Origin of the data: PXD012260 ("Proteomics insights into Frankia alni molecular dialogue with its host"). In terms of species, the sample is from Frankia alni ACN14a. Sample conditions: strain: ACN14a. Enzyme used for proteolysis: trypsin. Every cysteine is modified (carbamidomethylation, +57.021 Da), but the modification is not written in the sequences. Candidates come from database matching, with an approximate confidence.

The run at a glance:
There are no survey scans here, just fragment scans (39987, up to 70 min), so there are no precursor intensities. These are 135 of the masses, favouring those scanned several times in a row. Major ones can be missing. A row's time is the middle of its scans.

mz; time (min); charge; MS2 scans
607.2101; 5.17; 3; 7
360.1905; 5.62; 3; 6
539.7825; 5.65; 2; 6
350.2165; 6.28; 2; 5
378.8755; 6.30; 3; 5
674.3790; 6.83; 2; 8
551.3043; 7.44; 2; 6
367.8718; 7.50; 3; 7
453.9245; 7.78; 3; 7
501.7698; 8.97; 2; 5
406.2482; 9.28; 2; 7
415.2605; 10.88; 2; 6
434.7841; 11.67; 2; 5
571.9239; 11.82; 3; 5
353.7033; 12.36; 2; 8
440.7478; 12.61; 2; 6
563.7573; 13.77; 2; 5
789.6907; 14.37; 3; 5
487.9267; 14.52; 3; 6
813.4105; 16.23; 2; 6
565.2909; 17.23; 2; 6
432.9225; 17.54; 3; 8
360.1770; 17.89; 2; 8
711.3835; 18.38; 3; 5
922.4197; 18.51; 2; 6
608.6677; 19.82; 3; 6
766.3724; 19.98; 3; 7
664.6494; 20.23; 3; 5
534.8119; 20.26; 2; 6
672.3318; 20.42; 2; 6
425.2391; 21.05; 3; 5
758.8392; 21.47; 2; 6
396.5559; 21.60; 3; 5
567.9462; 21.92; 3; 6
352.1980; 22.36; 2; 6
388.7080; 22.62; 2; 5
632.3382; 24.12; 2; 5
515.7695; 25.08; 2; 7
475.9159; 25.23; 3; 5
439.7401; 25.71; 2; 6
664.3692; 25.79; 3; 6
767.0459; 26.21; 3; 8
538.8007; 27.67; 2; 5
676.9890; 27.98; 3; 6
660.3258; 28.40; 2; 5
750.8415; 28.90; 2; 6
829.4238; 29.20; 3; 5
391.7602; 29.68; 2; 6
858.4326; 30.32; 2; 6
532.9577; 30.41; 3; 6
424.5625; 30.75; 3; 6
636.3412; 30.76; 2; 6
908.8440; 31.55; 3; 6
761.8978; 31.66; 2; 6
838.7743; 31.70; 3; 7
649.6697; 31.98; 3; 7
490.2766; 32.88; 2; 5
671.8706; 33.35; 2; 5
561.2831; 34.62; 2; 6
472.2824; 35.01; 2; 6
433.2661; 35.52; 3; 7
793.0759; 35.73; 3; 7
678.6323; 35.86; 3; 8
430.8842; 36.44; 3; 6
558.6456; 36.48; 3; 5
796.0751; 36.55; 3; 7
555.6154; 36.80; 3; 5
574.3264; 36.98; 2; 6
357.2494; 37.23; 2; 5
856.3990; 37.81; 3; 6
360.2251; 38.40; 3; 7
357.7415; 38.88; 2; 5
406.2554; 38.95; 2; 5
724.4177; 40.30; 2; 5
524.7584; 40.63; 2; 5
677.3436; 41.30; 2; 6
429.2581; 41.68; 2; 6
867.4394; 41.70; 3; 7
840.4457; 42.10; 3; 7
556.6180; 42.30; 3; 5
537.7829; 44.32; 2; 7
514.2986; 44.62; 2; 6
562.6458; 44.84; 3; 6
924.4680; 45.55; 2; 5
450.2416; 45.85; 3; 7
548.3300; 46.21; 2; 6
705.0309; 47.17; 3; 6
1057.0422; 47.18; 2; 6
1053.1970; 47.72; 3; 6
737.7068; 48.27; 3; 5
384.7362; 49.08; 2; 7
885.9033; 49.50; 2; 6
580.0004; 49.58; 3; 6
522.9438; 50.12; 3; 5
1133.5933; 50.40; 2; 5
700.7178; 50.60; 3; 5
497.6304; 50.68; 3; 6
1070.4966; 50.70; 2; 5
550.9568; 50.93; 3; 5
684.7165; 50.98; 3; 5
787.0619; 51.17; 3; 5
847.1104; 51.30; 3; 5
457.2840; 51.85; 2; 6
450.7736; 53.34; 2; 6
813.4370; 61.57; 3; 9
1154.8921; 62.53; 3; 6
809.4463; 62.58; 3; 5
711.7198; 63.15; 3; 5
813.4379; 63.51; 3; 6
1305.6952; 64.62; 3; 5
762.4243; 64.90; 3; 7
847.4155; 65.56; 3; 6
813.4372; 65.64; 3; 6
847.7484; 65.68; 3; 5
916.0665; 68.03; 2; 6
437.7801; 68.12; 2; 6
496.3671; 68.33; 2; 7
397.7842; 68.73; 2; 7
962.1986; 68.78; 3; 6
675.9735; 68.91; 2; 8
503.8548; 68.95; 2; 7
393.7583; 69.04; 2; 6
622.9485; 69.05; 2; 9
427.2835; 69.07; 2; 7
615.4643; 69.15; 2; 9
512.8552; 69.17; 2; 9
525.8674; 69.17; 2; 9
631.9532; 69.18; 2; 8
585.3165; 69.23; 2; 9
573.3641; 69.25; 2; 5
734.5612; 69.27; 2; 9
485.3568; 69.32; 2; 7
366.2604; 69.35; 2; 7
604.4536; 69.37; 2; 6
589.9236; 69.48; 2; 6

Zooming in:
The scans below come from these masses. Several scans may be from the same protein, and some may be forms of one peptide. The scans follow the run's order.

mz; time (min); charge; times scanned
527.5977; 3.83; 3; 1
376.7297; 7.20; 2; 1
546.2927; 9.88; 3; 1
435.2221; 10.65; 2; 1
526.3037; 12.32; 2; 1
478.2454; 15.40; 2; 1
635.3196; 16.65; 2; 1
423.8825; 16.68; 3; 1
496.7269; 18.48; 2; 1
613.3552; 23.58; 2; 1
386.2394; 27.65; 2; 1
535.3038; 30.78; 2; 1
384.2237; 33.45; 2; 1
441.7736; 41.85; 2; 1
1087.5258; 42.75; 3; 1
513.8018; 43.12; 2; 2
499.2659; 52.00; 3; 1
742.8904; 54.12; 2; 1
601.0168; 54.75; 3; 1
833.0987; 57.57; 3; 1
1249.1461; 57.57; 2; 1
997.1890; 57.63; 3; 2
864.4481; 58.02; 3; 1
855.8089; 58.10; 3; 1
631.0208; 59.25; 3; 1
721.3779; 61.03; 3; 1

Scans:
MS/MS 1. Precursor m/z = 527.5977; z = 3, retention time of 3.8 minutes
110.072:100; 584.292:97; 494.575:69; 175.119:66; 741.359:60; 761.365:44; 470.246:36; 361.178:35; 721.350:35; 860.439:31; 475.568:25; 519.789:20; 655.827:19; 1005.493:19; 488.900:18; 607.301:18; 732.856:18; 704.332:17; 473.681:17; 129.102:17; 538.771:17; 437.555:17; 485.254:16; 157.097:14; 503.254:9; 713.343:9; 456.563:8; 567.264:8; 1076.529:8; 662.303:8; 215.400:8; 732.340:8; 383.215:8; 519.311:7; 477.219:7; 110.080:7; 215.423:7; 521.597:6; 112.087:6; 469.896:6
Putative peptide: VGGGPHAGQVHNSAHR
Confidence: 99%
Fragment assignments: 110.07 [imm H], 112.09 [imm R-NH3], 129.10 [a(2)+], 157.10 [b(2)+], 175.12 [y(1)+], 361.18 [y(6)++], 383.22 [y(3)+], 456.56 [y(13)+++], 470.25 [y(4)+], 475.57 [y(14)+++], 494.58 [y(15)+++], 503.25 [y(9)++], 521.60 [parent-H2O+++], 538.77 [y(10)++], 567.26 [y(5)-NH3+], 584.29 [y(5)+], 607.30 [y(11)++], 655.83 [y(12)++], 721.35 [y(6)+], 741.36 [y(15)++], 761.37 [b(9)+], 860.44 [b(10)+], 1005.49 [y(9)+], 1076.53 [y(10)+]

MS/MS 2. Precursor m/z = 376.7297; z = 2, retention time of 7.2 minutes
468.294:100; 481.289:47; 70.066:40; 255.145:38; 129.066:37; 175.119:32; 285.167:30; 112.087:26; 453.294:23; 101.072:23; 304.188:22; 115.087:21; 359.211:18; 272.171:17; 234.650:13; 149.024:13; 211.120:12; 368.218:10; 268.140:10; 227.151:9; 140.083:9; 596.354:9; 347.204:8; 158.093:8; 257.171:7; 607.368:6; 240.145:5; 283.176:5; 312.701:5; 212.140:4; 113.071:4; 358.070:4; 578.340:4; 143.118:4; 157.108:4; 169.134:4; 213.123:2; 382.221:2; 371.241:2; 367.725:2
Putative peptide: RPAGPVR
Confidence: 30%
Also possible: RPAGVPR (20%)
Two adjacent residues could be the other way round.
Fragment assignments (first sequence): 70.07 [imm P], 112.09 [imm R-NH3], 157.11 [y(1)-H2O+], 158.09 [y(1)-NH3+], 175.12 [y(1)+], 367.73 [parent-H2O++], 368.22 [parent-NH3++], 371.24 [y(3)+], 382.22 [b(4)+], 578.34 [b(6)+], 596.35 [y(6)+]

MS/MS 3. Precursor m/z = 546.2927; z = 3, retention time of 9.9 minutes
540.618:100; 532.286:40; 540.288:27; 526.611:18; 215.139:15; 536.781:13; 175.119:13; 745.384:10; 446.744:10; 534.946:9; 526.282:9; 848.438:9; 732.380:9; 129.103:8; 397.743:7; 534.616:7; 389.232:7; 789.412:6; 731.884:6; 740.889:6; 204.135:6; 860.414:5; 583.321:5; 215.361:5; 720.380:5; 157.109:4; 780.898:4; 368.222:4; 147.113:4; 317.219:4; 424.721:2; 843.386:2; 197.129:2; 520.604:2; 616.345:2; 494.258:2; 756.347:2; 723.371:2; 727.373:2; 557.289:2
Putative peptide: RGPGRPRDEELAQR
Confidence: 90%
Fragment assignments: 157.11 [y(1)-H2O+], 175.12 [y(1)+], 389.23 [b(7)++], 446.74 [b(8)++], 494.26 [y(13)+++], 540.29 [parent-H2O+++], 540.62 [parent-NH3+++], 557.29 [y(9)++], 616.35 [y(5)+], 723.37 [b(13)-NH3++], 727.37 [y(6)-H2O+], 731.88 [b(13)++], 732.38 [y(13)-NH3++], 740.89 [y(13)++], 745.38 [y(6)+], 843.39 [y(7)-NH3+], 860.41 [y(7)+]

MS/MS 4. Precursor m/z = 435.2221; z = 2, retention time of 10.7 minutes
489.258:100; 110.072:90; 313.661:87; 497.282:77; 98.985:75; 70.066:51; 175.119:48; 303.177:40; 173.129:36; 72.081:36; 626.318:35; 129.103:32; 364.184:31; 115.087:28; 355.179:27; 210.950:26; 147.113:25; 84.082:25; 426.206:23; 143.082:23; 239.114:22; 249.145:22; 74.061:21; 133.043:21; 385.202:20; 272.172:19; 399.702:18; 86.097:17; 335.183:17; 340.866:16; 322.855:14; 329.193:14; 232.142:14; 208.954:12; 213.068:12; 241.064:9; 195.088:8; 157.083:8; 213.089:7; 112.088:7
Putative peptide: AATHWAGR
Confidence: 99%
Fragment assignments: 74.06 [imm T], 110.07 [imm H], 112.09 [imm R-NH3], 115.09 [a(2)+], 143.08 [b(2)+], 175.12 [y(1)+], 232.14 [y(2)+], 239.11 [internal TH], 303.18 [y(3)+], 313.66 [y(5)++], 355.18 [y(6)-H2O++], 364.18 [y(6)++], 399.70 [y(7)++], 489.26 [y(4)+], 626.32 [y(5)+]

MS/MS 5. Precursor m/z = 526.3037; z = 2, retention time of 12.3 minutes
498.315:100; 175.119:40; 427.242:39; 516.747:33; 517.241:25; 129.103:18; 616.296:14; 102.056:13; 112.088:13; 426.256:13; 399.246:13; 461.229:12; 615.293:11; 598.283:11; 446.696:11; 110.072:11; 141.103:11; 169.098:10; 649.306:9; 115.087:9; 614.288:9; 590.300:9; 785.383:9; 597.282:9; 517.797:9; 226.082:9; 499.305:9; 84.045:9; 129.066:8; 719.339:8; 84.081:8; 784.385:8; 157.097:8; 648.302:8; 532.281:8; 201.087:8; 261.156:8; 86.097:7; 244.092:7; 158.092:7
Putative peptide: RPVAEPVGAR
Confidence: 50%
Fragment assignments: 84.05 [imm E-H2O], 102.06 [imm E], 112.09 [imm R-NH3], 158.09 [y(1)-NH3+], 175.12 [y(1)+], 499.31 [y(5)+], 517.80 [parent-NH3++]

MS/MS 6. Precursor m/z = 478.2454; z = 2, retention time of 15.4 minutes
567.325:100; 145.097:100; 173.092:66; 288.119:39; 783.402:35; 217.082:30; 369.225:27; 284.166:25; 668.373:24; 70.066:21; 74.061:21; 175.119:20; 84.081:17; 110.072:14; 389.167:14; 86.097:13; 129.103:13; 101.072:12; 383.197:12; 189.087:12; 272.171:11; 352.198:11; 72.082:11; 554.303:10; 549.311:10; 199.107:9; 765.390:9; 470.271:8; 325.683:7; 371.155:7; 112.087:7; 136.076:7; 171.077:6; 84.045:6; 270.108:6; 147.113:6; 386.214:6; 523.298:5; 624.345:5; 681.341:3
Putative peptide: TADTPTPPR
Confidence: 99%
Fragment assignments: 70.07 [imm P], 74.06 [a(1)+], 112.09 [imm R-NH3], 145.10 [a(2)+], 173.09 [b(2)+], 175.12 [y(1)+], 189.09 [internal DT-CO], 199.11 [internal TP], 217.08 [internal DT], 270.11 [b(3)-H2O+], 272.17 [y(2)+], 284.17 [y(5)++], 288.12 [b(3)+], 325.68 [y(6)-H2O++], 352.20 [y(3)-NH3+], 369.23 [y(3)+], 371.16 [b(4)-H2O+], 383.20 [y(7)-H2O++], 389.17 [b(4)+], 470.27 [y(4)+], 549.31 [y(5)-H2O+], 567.33 [y(5)+], 668.37 [y(6)+], 765.39 [y(7)-H2O+], 783.40 [y(7)+]

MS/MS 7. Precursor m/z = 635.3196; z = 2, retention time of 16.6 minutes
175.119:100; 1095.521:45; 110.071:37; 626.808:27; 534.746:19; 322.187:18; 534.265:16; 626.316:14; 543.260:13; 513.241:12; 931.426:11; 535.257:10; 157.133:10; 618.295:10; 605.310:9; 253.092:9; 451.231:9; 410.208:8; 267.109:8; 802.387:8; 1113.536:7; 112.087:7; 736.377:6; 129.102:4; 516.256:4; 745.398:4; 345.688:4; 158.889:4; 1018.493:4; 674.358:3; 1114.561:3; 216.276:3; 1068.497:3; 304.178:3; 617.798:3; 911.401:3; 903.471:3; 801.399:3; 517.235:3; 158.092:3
Putative peptide: ALHEERPFDR
Confidence: 99%
Fragment assignments: 110.07 [imm H], 112.09 [imm R-NH3], 157.13 [a(2)+], 158.09 [y(1)-NH3+], 175.12 [y(1)+], 267.11 [internal HE], 304.18 [b(3)-H2O+], 322.19 [b(3)+], 345.69 [y(5)++], 410.21 [y(6)++], 451.23 [b(4)+], 516.26 [y(4)-H2O+], 517.24 [y(4)-NH3+], 534.27 [y(4)+], 534.75 [y(8)-NH3++], 543.26 [y(8)++], 626.32 [parent-H2O++], 626.81 [parent-NH3++], 736.38 [b(6)+], 801.40 [y(6)-H2O+], 802.39 [y(6)-NH3+], 931.43 [y(7)-NH3+], 1095.52 [b(9)+]

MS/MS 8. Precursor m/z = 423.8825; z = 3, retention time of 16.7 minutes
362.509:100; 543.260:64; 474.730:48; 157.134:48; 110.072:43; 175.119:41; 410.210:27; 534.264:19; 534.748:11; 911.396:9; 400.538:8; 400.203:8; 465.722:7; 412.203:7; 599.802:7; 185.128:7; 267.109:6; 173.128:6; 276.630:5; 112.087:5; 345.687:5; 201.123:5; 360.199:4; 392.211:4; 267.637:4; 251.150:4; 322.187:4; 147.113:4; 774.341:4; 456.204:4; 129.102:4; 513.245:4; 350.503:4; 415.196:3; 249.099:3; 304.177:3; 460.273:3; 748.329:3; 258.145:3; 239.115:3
Same neutral mass as scan 7, in a different charge state and at about the same time. Shared peaks include scan 7's b(3)+, y(1)+, y(4)+, y(5)++, y(6)++ and y(8)++.
Putative peptide: ALHEERPFDR
Confidence: 99%
Fragment assignments: 110.07 [imm H], 112.09 [imm R-NH3], 157.13 [a(2)+], 175.12 [y(1)+], 185.13 [b(2)+], 239.12 [internal HE-CO], 249.10 [internal HE-H2O], 251.15 [internal LH], 267.11 [internal HE], 267.64 [y(4)++], 304.18 [b(3)-H2O+], 322.19 [b(3)+], 345.69 [y(5)++], 362.51 [y(8)+++], 400.20 [y(9)+++], 400.54 [y(9)+++ isotope], 410.21 [y(6)++], 415.20 [internal EER], 465.72 [y(7)-H2O++], 474.73 [y(7)++], 534.26 [y(4)+], 534.75 [y(8)-NH3++], 543.26 [y(8)++], 599.80 [y(9)++]

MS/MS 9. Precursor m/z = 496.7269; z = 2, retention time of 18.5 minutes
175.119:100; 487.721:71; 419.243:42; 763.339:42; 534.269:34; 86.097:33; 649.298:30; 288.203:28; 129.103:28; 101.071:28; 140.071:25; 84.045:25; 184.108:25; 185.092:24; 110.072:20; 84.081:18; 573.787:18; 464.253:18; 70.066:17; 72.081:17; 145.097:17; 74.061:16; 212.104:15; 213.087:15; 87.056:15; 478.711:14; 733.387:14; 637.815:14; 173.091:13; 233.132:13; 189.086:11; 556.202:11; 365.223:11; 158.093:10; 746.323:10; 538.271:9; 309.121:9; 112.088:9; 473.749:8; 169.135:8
Putative peptide: QTNDDMIR
Confidence: 99%
Fragment assignments: 74.06 [imm T], 84.05 [imm Q-NH3], 86.10 [imm L/I], 87.06 [imm N], 101.07 [a(1)+], 112.09 [imm R-NH3], 158.09 [y(1)-NH3+], 175.12 [y(1)+], 212.10 [b(2)-H2O+], 213.09 [b(2)-NH3+], 288.20 [y(2)+], 419.24 [y(3)+], 487.72 [parent-H2O++], 534.27 [y(4)+], 556.20 [b(5)-H2O+], 649.30 [y(5)+], 763.34 [y(6)+]

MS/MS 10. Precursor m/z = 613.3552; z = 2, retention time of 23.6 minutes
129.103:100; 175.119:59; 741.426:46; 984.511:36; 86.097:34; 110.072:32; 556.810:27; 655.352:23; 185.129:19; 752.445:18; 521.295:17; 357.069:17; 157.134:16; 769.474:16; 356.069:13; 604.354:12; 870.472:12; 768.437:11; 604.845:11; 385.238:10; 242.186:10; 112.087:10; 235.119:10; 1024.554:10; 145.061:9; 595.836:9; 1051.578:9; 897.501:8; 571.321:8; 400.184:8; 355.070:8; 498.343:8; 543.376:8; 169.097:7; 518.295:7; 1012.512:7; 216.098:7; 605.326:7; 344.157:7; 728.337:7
Putative peptide: LAGSGAPELVRR
Confidence: 90%
Fragment assignments: 86.10 [imm L/I], 112.09 [imm R-NH3], 157.13 [a(2)+], 175.12 [y(1)+], 185.13 [b(2)+], 385.24 [y(6)++], 521.30 [y(10)++], 543.38 [y(4)+], 556.81 [y(11)++], 604.35 [parent-H2O++], 604.85 [parent-NH3++], 752.45 [y(6)-NH3+], 769.47 [y(6)+], 1024.55 [y(10)-NH3+], 1051.58 [b(11)+]
Looks chimeric with: SGADELHETLR [z=2] - 145.06 [b(2)+], 216.10 [b(3)+], 518.30 [y(4)+], 655.35 [y(5)+], 768.44 [y(6)+], 1012.51 [y(8)+]

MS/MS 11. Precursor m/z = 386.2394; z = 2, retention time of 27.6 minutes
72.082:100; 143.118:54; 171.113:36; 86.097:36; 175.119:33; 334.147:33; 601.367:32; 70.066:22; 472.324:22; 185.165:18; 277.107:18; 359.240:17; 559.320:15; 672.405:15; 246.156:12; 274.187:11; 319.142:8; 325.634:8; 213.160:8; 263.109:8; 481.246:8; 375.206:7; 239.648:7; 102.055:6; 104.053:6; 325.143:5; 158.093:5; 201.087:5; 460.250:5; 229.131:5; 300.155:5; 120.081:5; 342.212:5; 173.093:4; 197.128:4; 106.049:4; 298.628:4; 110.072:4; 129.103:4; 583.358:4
Putative peptide: VAEILAR
Confidence: 99%
Fragment assignments: 72.08 [imm V], 86.10 [imm L/I], 102.06 [imm E], 143.12 [a(2)+], 158.09 [y(1)-NH3+], 171.11 [b(2)+], 173.09 [internal AE-CO], 175.12 [y(1)+], 201.09 [internal AE], 229.13 [y(2)-NH3+], 246.16 [y(2)+], 300.16 [b(3)+], 342.21 [y(3)-NH3+], 359.24 [y(3)+], 472.32 [y(4)+], 583.36 [y(5)-H2O+], 601.37 [y(5)+], 672.41 [y(6)+]

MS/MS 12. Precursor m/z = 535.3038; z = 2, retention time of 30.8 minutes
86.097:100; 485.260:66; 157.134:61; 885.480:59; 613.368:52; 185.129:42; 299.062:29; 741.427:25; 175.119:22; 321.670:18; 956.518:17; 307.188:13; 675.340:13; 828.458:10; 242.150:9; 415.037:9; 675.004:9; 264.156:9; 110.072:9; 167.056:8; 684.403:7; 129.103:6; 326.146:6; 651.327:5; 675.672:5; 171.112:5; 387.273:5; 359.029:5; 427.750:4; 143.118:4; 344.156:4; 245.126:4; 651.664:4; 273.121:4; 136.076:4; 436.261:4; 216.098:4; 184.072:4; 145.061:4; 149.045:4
Against scan 10, the neutral mass is about 156.10 Da lighter. Recurring here: scan 10's b(2)+ and y(1)+. Shifted by that mass, divided by the ion's charge: that scan's y(4)+ to 387.27 (y(3)+ here), y(6)+ to 613.37 (y(5)+ here), y(6)++ to 307.19 (y(5)++ here).
Putative peptide: LAGSGAPELVR
Confidence: 99%
Fragment assignments: 86.10 [imm L/I], 145.06 [internal GS], 157.13 [a(2)+], 175.12 [y(1)+], 185.13 [b(2)+], 216.10 [internal AGS], 242.15 [b(3)+], 273.12 [internal AGSG], 307.19 [y(5)++], 387.27 [y(3)+], 613.37 [y(5)+], 684.40 [y(6)+], 741.43 [y(7)+], 828.46 [y(8)+], 885.48 [y(9)+], 956.52 [y(10)+]

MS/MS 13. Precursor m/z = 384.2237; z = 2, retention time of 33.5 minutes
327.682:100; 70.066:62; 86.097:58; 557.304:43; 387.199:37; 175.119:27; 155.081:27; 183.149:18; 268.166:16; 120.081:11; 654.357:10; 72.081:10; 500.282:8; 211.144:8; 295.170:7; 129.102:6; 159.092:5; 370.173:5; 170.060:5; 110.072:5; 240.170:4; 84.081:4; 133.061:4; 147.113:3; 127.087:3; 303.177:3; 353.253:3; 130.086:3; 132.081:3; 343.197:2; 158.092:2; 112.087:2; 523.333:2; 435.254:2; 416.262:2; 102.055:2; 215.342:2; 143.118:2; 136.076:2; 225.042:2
Putative peptide: LPGLPDR
Confidence: 99%
Fragment assignments: 70.07 [imm P], 86.10 [imm L/I], 112.09 [imm R-NH3], 127.09 [internal PG-CO], 155.08 [internal PG], 158.09 [y(1)-NH3+], 175.12 [y(1)+], 183.15 [a(2)+], 211.14 [b(2)+], 240.17 [a(3)+], 268.17 [b(3)+], 327.68 [y(6)++], 370.17 [y(3)-NH3+], 387.20 [y(3)+], 500.28 [y(4)+], 557.30 [y(5)+], 654.36 [y(6)+]

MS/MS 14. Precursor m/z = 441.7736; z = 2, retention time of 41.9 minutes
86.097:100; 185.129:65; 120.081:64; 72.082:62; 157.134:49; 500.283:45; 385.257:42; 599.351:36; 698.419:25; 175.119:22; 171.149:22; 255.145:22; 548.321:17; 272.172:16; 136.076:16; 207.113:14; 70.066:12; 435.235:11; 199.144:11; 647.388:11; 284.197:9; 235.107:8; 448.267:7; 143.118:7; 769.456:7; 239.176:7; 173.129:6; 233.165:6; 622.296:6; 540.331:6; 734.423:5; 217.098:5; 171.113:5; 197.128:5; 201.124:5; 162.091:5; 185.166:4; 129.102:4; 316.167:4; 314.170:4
Putative peptide: LAVVDLPR
Confidence: 99%
Fragment assignments: 70.07 [imm P], 72.08 [imm V], 86.10 [imm L/I], 143.12 [internal AV-CO], 157.13 [a(2)+], 171.11 [internal AV], 171.15 [internal VV-CO], 175.12 [y(1)+], 185.13 [b(2)+], 199.14 [internal VV], 255.15 [y(2)-NH3+], 272.17 [y(2)+], 284.20 [b(3)+], 314.17 [internal VVD], 385.26 [y(3)+], 500.28 [y(4)+], 599.35 [y(5)+], 698.42 [y(6)+], 769.46 [y(7)+]

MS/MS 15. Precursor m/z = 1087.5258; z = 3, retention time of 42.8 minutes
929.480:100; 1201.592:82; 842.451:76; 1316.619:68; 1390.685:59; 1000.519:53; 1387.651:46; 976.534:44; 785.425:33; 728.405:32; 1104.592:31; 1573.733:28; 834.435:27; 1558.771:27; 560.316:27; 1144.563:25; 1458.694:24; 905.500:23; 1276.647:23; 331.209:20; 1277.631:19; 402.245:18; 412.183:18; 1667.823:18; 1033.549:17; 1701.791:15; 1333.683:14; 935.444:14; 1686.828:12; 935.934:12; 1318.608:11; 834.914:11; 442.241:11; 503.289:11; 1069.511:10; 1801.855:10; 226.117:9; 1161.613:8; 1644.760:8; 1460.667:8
Putative peptide: LAAWLAAHAAGAGDGGPAGADAADGGSASGGPAGTAGVR at M+1
Confidence: 99%
Fragment assignments: 226.12 [internal GPA], 331.21 [y(3)+], 402.25 [y(4)+], 412.18 [internal PAGAD], 442.24 [b(4)+], 503.29 [y(5)+], 560.32 [y(6)+], 728.41 [y(8)+], 785.43 [y(9)+], 834.91 [b(20)-H2O++], 842.45 [y(10)+], 905.50 [b(9)+], 929.48 [y(11)+], 935.44 [y(23)++], 976.53 [b(10)+], 1000.52 [y(12)+], 1033.55 [b(11)+], 1104.59 [b(12)+], 1144.56 [y(14)+], 1161.61 [b(13)+], 1201.59 [y(15)+], 1276.65 [b(14)+], 1316.62 [y(16)+], 1333.68 [b(15)+], 1387.65 [y(17)+], 1390.69 [b(16)+], 1458.69 [y(18)+], 1558.77 [b(18)+], 1573.73 [y(19)+], 1644.76 [y(20)+], 1686.83 [b(20)+], 1701.79 [y(21)+], 1801.86 [b(21)+]

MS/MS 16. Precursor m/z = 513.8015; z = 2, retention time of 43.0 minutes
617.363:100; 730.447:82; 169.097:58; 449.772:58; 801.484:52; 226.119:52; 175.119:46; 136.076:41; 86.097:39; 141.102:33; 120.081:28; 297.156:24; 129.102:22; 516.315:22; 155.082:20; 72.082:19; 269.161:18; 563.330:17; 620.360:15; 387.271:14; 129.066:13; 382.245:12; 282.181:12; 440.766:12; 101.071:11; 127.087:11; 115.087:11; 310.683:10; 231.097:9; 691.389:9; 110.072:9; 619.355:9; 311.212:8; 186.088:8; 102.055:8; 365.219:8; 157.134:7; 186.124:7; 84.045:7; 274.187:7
Putative peptide: AGPALTELVR
Confidence: 99%
Fragment assignments: 72.08 [imm V], 84.05 [imm E-H2O], 86.10 [imm L/I], 101.07 [a(2)+], 102.06 [imm E], 127.09 [internal GP-CO], 129.07 [b(2)+], 141.10 [internal PA-CO], 155.08 [internal GP], 169.10 [internal PA], 175.12 [y(1)+], 226.12 [b(3)+], 231.10 [internal TE], 269.16 [a(4)+], 274.19 [y(2)+], 282.18 [internal PAL], 297.16 [b(4)+], 387.27 [y(3)+], 440.77 [y(8)-H2O++], 449.77 [y(8)++], 516.32 [y(4)+], 617.36 [y(5)+], 730.45 [y(6)+], 801.48 [y(7)+]

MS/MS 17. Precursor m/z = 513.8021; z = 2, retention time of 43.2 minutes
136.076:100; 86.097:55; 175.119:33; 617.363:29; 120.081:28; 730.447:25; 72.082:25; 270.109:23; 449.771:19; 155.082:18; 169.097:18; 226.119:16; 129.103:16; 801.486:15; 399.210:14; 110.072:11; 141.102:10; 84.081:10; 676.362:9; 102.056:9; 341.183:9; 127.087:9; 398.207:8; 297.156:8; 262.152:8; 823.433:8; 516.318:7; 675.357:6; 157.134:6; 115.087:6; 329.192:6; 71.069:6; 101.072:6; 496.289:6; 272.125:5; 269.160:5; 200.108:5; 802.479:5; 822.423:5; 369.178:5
The same precursor as scan 16 and at about the same time. Shared peaks include that scan's b(3)+, b(4)+, y(1)+, y(4)+, y(5)+, y(6)+, y(7)+ and y(8)++.
Putative peptide: AGPALTELVR
Confidence: 99%
Fragment assignments: 72.08 [imm V], 86.10 [imm L/I], 101.07 [a(2)+], 102.06 [imm E], 175.12 [y(1)+], 226.12 [b(3)+], 269.16 [a(4)+], 297.16 [b(4)+], 449.77 [y(8)++], 516.32 [y(4)+], 617.36 [y(5)+], 730.45 [y(6)+], 801.49 [y(7)+]

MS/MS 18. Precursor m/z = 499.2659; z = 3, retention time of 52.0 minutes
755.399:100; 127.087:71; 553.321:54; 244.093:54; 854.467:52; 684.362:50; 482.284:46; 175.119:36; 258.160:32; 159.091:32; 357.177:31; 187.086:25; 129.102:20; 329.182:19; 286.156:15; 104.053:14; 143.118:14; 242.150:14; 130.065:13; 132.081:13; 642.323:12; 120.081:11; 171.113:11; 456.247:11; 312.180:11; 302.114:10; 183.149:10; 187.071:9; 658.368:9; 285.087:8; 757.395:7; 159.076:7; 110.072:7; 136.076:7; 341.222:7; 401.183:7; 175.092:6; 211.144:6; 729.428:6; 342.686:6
Putative peptide: VWDAGLVAMAGIHR
Confidence: 99%
Fragment assignments: 104.05 [imm M], 110.07 [imm H], 143.12 [internal GL-CO], 159.08 [internal DA-CO], 159.09 [imm W], 171.11 [internal GL], 175.12 [y(1)+], 187.07 [internal DA], 242.15 [internal AGL], 244.09 [internal DAG], 258.16 [a(2)+], 286.16 [b(2)+], 302.11 [internal WD], 312.18 [y(2)+], 342.69 [y(6)++], 357.18 [internal DAGL], 401.18 [b(3)+], 482.28 [y(4)+], 553.32 [y(5)+], 642.32 [b(6)+], 684.36 [y(6)+], 755.40 [y(7)+], 854.47 [y(8)+]

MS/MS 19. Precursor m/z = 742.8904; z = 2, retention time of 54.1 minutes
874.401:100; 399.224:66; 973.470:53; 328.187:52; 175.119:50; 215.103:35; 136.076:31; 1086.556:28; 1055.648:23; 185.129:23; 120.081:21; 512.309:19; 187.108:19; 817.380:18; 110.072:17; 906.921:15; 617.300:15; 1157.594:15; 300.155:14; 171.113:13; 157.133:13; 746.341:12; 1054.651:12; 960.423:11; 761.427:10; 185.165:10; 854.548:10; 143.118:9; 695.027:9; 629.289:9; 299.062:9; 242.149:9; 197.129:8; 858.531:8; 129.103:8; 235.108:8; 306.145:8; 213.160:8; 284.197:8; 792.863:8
Putative peptide: DVLALVGAENVNDR
Confidence: 99%
Fragment assignments: 157.13 [internal LA-CO], 175.12 [y(1)+], 185.13 [internal LA], 185.17 [internal VL-CO], 187.11 [a(2)+], 213.16 [internal VL], 215.10 [b(2)+], 284.20 [internal VLA], 328.19 [b(3)+], 399.22 [b(4)+], 512.31 [b(5)+], 617.30 [y(5)+], 746.34 [y(6)+], 817.38 [y(7)+], 874.40 [y(8)+], 973.47 [y(9)+], 1086.56 [y(10)+], 1157.59 [y(11)+]

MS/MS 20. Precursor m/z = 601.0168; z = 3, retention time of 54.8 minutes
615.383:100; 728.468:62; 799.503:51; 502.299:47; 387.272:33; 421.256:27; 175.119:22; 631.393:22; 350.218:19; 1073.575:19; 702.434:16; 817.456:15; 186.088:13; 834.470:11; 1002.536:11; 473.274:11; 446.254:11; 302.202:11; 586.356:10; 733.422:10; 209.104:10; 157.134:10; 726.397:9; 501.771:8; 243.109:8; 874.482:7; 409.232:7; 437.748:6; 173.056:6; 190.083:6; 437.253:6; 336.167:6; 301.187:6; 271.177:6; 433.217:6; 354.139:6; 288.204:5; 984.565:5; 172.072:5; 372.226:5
Putative peptide: IVHAPIADGQAILDVLR
Confidence: 99%
Fragment assignments: 173.06 [internal DG], 175.12 [y(1)+], 186.09 [internal GQ], 209.10 [internal HA], 271.18 [y(2)-NH3+], 288.20 [y(2)+], 350.22 [b(3)+], 387.27 [y(3)+], 409.23 [b(8)++], 421.26 [b(4)+], 437.75 [b(9)++], 501.77 [b(10)++], 502.30 [y(4)+], 615.38 [y(5)+], 631.39 [b(6)+], 702.43 [b(7)+], 728.47 [y(6)+], 799.50 [y(7)+], 817.46 [b(8)+], 874.48 [b(9)+], 1002.54 [b(10)+], 1073.58 [b(11)+]
Looks chimeric with: IGFHTLGLQTFLTAGPK [z=3] - 301.19 [y(3)+], 372.23 [y(4)+], 473.27 [y(5)+], 586.36 [y(6)+], 726.40 [b(7)+], 733.42 [y(7)+], 834.47 [y(8)+]

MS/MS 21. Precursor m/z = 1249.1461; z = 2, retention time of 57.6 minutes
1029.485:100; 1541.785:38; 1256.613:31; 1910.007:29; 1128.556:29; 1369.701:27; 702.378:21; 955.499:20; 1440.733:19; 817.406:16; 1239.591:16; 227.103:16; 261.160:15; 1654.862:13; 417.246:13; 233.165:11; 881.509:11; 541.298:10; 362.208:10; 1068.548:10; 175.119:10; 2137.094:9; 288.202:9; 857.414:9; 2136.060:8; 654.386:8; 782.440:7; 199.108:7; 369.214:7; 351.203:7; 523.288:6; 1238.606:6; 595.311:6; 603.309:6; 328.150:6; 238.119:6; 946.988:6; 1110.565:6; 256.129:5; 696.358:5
Putative peptide: FLTPEPGTITAIQVPDDVADEIR
Confidence: 99%
Fragment assignments: 175.12 [y(1)+], 199.11 [internal TP], 227.10 [internal PE], 233.17 [a(2)+], 238.12 [internal PGT-H2O], 256.13 [internal PGT], 261.16 [b(2)+], 288.20 [y(2)+], 328.15 [internal TPE], 362.21 [b(3)+], 369.21 [internal PGTI], 417.25 [y(3)+], 541.30 [internal PGTITA], 595.31 [internal PEPGTI], 603.31 [y(5)+], 702.38 [y(6)+], 817.41 [y(7)+], 946.99 [y(18)-NH3++], 955.50 [y(18)++], 1029.49 [y(9)+], 1068.55 [y(20)++], 1128.56 [y(10)+], 1238.61 [y(11)-H2O+], 1239.59 [y(11)-NH3+], 1256.61 [y(11)+], 1369.70 [y(12)+], 1440.73 [y(13)+], 1541.79 [y(14)+], 1654.86 [y(15)+]

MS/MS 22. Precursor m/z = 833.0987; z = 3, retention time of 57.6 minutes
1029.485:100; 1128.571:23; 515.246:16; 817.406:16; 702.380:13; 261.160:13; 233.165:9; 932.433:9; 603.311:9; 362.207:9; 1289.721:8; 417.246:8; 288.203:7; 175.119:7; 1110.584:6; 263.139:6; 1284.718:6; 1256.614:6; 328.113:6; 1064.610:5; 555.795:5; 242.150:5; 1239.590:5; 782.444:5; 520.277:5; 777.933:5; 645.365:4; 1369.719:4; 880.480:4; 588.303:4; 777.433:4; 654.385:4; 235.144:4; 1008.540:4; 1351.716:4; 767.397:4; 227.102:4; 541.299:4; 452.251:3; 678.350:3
The same neutral mass as scan 21, at another charge and at about the same time. Shared peaks include scan 21's y(1)+, y(2)+, y(3)+, y(5)+, y(6)+, y(7)+, y(9)+ and y(11)+.
Putative peptide: FLTPEPGTITAIQVPDDVADEIR
Confidence: 99%
Fragment assignments: 175.12 [y(1)+], 227.10 [internal PE], 233.17 [a(2)+], 242.15 [internal IQ], 261.16 [b(2)+], 288.20 [y(2)+], 328.11 [internal PDD], 362.21 [b(3)+], 417.25 [y(3)+], 515.25 [y(9)++], 541.30 [internal PGTITA], 588.30 [b(5)+], 603.31 [y(5)+], 702.38 [y(6)+], 817.41 [y(7)+], 932.43 [y(8)+], 1029.49 [y(9)+], 1110.58 [b(11)-H2O+], 1239.59 [y(11)-NH3+], 1256.61 [y(11)+], 1351.72 [b(13)-H2O+]

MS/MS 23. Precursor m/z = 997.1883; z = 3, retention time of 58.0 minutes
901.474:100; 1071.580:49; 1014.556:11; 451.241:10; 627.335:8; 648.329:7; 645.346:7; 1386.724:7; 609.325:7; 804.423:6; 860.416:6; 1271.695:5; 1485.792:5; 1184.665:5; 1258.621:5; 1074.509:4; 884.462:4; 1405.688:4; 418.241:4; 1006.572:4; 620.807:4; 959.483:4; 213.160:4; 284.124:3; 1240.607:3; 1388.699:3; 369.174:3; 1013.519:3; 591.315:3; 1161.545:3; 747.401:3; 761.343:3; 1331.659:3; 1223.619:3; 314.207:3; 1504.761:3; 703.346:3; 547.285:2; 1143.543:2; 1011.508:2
Putative peptide: VLTTTEPAAESTGFVVDSLGLPGVTEATAR
Confidence: 99%
Fragment assignments: 213.16 [b(2)+], 314.21 [b(3)+], 418.24 [y(4)+], 451.24 [y(9)++], 547.29 [y(5)+], 627.34 [b(6)-H2O+], 645.35 [b(6)+], 648.33 [y(6)+], 747.40 [y(7)+], 804.42 [y(8)+], 901.47 [y(9)+], 1013.52 [b(10)+], 1014.56 [y(10)+], 1071.58 [y(11)+], 1184.67 [y(12)+], 1240.61 [b(13)-H2O+], 1258.62 [b(13)+], 1271.70 [y(13)+], 1386.72 [y(14)+], 1405.69 [b(14)+], 1485.79 [y(15)+], 1504.76 [b(15)+]

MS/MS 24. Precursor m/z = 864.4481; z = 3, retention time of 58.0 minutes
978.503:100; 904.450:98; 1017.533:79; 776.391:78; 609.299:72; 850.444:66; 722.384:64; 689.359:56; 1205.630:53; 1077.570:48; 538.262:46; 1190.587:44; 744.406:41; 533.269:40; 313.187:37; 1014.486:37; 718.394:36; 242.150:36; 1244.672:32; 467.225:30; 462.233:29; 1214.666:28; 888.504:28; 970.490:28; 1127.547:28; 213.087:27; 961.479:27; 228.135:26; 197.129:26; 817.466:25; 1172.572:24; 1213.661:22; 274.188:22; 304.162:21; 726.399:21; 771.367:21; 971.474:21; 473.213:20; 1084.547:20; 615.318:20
Putative peptide: LGLGFAGQPEYGPVGAVQQLAAYER
Confidence: 99%
Fragment assignments: 197.13 [internal PV], 228.14 [internal VQ], 242.15 [internal QL], 304.16 [y(2)+], 313.19 [internal QLA], 467.23 [y(3)+], 538.26 [y(4)+], 609.30 [y(5)+], 722.38 [y(6)+], 726.40 [b(8)-H2O+], 744.41 [b(8)+], 850.44 [y(7)+], 961.48 [y(8)-NH3+], 978.50 [y(8)+], 1077.57 [y(9)+], 1172.57 [b(12)-H2O+], 1190.59 [b(12)+], 1205.63 [y(11)+]

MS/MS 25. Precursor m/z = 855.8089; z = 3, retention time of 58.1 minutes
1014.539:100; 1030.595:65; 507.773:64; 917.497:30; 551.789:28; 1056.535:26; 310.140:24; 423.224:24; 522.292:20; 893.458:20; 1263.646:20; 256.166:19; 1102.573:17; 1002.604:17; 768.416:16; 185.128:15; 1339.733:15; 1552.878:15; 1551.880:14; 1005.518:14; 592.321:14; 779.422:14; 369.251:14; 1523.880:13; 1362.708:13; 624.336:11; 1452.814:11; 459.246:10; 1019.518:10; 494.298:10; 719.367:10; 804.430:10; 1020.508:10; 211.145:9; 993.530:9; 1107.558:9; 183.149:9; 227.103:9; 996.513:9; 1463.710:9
Putative peptide: LIREYELLPPDLVPPIDQFAAR
Confidence: 90%
Fragment assignments: 183.15 [internal LP-CO], 211.15 [internal LP], 310.14 [internal PPD], 423.22 [internal LPPD], 459.25 [y(8)++], 507.77 [y(9)++], 522.29 [internal PPDLV], 592.32 [y(5)+], 768.42 [y(14)++], 804.43 [b(6)+], 1002.60 [a(8)+], 1014.54 [y(9)+], 1030.60 [b(8)+], 1339.73 [b(11)+], 1452.81 [b(12)+], 1523.88 [a(13)+], 1551.88 [b(13)+], 1552.88 [b(13)+ isotope]

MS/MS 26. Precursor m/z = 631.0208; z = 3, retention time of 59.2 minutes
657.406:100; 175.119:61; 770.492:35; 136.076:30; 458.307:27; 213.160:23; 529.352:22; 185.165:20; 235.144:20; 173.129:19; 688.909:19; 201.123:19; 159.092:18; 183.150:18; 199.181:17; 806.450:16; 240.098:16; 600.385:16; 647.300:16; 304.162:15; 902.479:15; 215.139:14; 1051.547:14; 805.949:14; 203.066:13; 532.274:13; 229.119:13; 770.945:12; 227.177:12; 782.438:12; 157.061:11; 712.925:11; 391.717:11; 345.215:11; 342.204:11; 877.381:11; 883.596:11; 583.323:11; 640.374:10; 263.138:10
Putative peptide: YVTAVCGGSLLLGAAGLLR
Confidence: 90%
Fragment assignments: 136.08 [imm Y], 173.13 [internal VT-CO], 175.12 [y(1)+], 199.18 [internal LL-CO], 201.12 [internal VT], 227.18 [internal LL], 235.14 [a(2)+], 263.14 [b(2)+], 458.31 [y(4)+], 529.35 [y(5)+], 600.39 [y(6)+], 640.37 [y(7)-NH3+], 657.41 [y(7)+], 770.49 [y(8)+], 805.95 [y(17)-H2O++], 806.45 [y(17)-NH3++], 877.38 [b(9)-H2O+]

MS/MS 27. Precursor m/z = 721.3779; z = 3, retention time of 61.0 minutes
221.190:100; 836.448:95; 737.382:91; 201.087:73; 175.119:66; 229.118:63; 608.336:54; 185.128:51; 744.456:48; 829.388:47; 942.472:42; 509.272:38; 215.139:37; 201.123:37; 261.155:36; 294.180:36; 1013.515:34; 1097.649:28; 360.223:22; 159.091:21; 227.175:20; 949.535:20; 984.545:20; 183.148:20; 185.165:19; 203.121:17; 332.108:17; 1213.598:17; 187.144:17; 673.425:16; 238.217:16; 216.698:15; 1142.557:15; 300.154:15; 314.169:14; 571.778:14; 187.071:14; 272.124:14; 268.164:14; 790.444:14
Putative peptide: WPSVMDLLAEALVEVSQFK
Confidence: 99%
Fragment assignments: 159.09 [imm W], 272.12 [internal AEA], 294.18 [y(2)+], 314.17 [internal LAE], 509.27 [y(4)+], 608.34 [y(5)+], 737.38 [y(6)+], 829.39 [b(7)+], 836.45 [y(7)+], 942.47 [b(8)+], 949.54 [y(8)+], 1013.52 [b(9)+], 1142.56 [b(10)+], 1213.60 [b(11)+]

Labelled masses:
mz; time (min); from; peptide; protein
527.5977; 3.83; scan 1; VGGGPHAGQVHNSAHR; DNA 3'-5' helicase (Q0RRH2)
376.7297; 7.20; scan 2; RPAGPVR (only a guess); Deoxyribodipyrimidine photolyase (DNA photolyase) (Photoreactivating enzyme) (Q0RUF8), if the peptide is right
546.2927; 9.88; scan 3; RGPGRPRDEELAQR; HTH tetR-type domain-containing protein (Q0RMH8)
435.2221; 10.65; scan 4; AATHWAGR; DJ-1/PfpI domain-containing protein (Q0REW3)
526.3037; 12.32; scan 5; RPVAEPVGAR (uncertain); Deoxyribodipyrimidine photolyase (DNA photolyase) (Photoreactivating enzyme) (Q0RUF8), if the peptide is right
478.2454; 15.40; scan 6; TADTPTPPR; DJ-1/PfpI domain-containing protein (Q0REW3)
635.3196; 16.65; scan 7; ALHEERPFDR; ATP-grasp domain-containing protein (Q0RGQ7)
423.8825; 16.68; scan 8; ALHEERPFDR; ATP-grasp domain-containing protein (Q0RGQ7)
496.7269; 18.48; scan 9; QTNDDMIR; DJ-1/PfpI domain-containing protein (Q0REW3)
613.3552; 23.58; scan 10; LAGSGAPELVRR; ATP-grasp domain-containing protein (Q0RGQ7)
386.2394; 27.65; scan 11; VAEILAR; Aminoglycoside phosphotransferase domain-containing protein (Q0REZ0)
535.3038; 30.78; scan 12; LAGSGAPELVR; ATP-grasp domain-containing protein (Q0RGQ7)
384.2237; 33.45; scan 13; LPGLPDR; Aminoglycoside phosphotransferase domain-containing protein (Q0REZ0)
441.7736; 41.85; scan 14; LAVVDLPR; DNA 3'-5' helicase (Q0RRH2)
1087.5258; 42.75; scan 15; LAAWLAAHAAGAGDGGPAGADAADGGSASGGPAGTAGVR at M+1; Aminoglycoside phosphotransferase domain-containing protein (Q0REZ0)
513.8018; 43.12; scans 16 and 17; AGPALTELVR; DJ-1/PfpI domain-containing protein (Q0REW3)
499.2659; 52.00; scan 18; VWDAGLVAMAGIHR; Aminoglycoside phosphotransferase domain-containing protein (Q0REZ0)
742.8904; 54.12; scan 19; DVLALVGAENVNDR; DJ-1/PfpI domain-containing protein (Q0REW3)
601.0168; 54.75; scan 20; IVHAPIADGQAILDVLR; ATP-grasp domain-containing protein (Q0RGQ7)
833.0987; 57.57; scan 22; FLTPEPGTITAIQVPDDVADEIR; ATP-grasp domain-containing protein (Q0RGQ7)
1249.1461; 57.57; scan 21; FLTPEPGTITAIQVPDDVADEIR; ATP-grasp domain-containing protein (Q0RGQ7)
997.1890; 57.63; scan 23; VLTTTEPAAESTGFVVDSLGLPGVTEATAR; ATP-grasp domain-containing protein (Q0RGQ7)
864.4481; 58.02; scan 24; LGLGFAGQPEYGPVGAVQQLAAYER; Aminoglycoside phosphotransferase domain-containing protein (Q0REZ0)
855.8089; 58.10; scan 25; LIREYELLPPDLVPPIDQFAAR; Aminoglycoside phosphotransferase domain-containing protein (Q0REZ0)
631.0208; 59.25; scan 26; YVTAVCGGSLLLGAAGLLR; DJ-1/PfpI domain-containing protein (Q0REW3)
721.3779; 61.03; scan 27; WPSVMDLLAEALVEVSQFK; HTH tetR-type domain-containing protein (Q0RMH8)

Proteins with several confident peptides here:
- Scans 1 and 14: 2 peptides of DNA 3'-5' helicase (FRAAL1185, Q0RRH2). These scans cover residues 268-275 and 688-703 of its 766 residues.
- Scans 3 and 27: 2 peptides of HTH tetR-type domain-containing protein (FRAAL2626, Q0RMH8). These scans cover residues 12-25 and 62-80 of its 203 residues.
- Scans 4, 6, 9, 16, 17, 19 and 26: 6 peptides of DJ-1/PfpI domain-containing protein (FRAAL5358, Q0REW3). These scans cover residues 5-13, 103-121, 125-146, 202-211 and 216-223 of its 243 residues.
- Scans 7, 8, 10, 12, 20, 21, 22 and 23: 6 peptides of ATP-grasp domain-containing protein (FRAAL4687, Q0RGQ7). These scans cover residues 46-102, 274-285 and 320-342 of its 417 residues.
- Scans 11, 13, 15, 18, 24 and 25: 6 peptides of Aminoglycoside phosphotransferase domain-containing protein (FRAAL5329, Q0REZ0). These scans cover residues 16-54, 114-120, 177-190, 196-220, 309-315 and 354-375 of its 393 residues.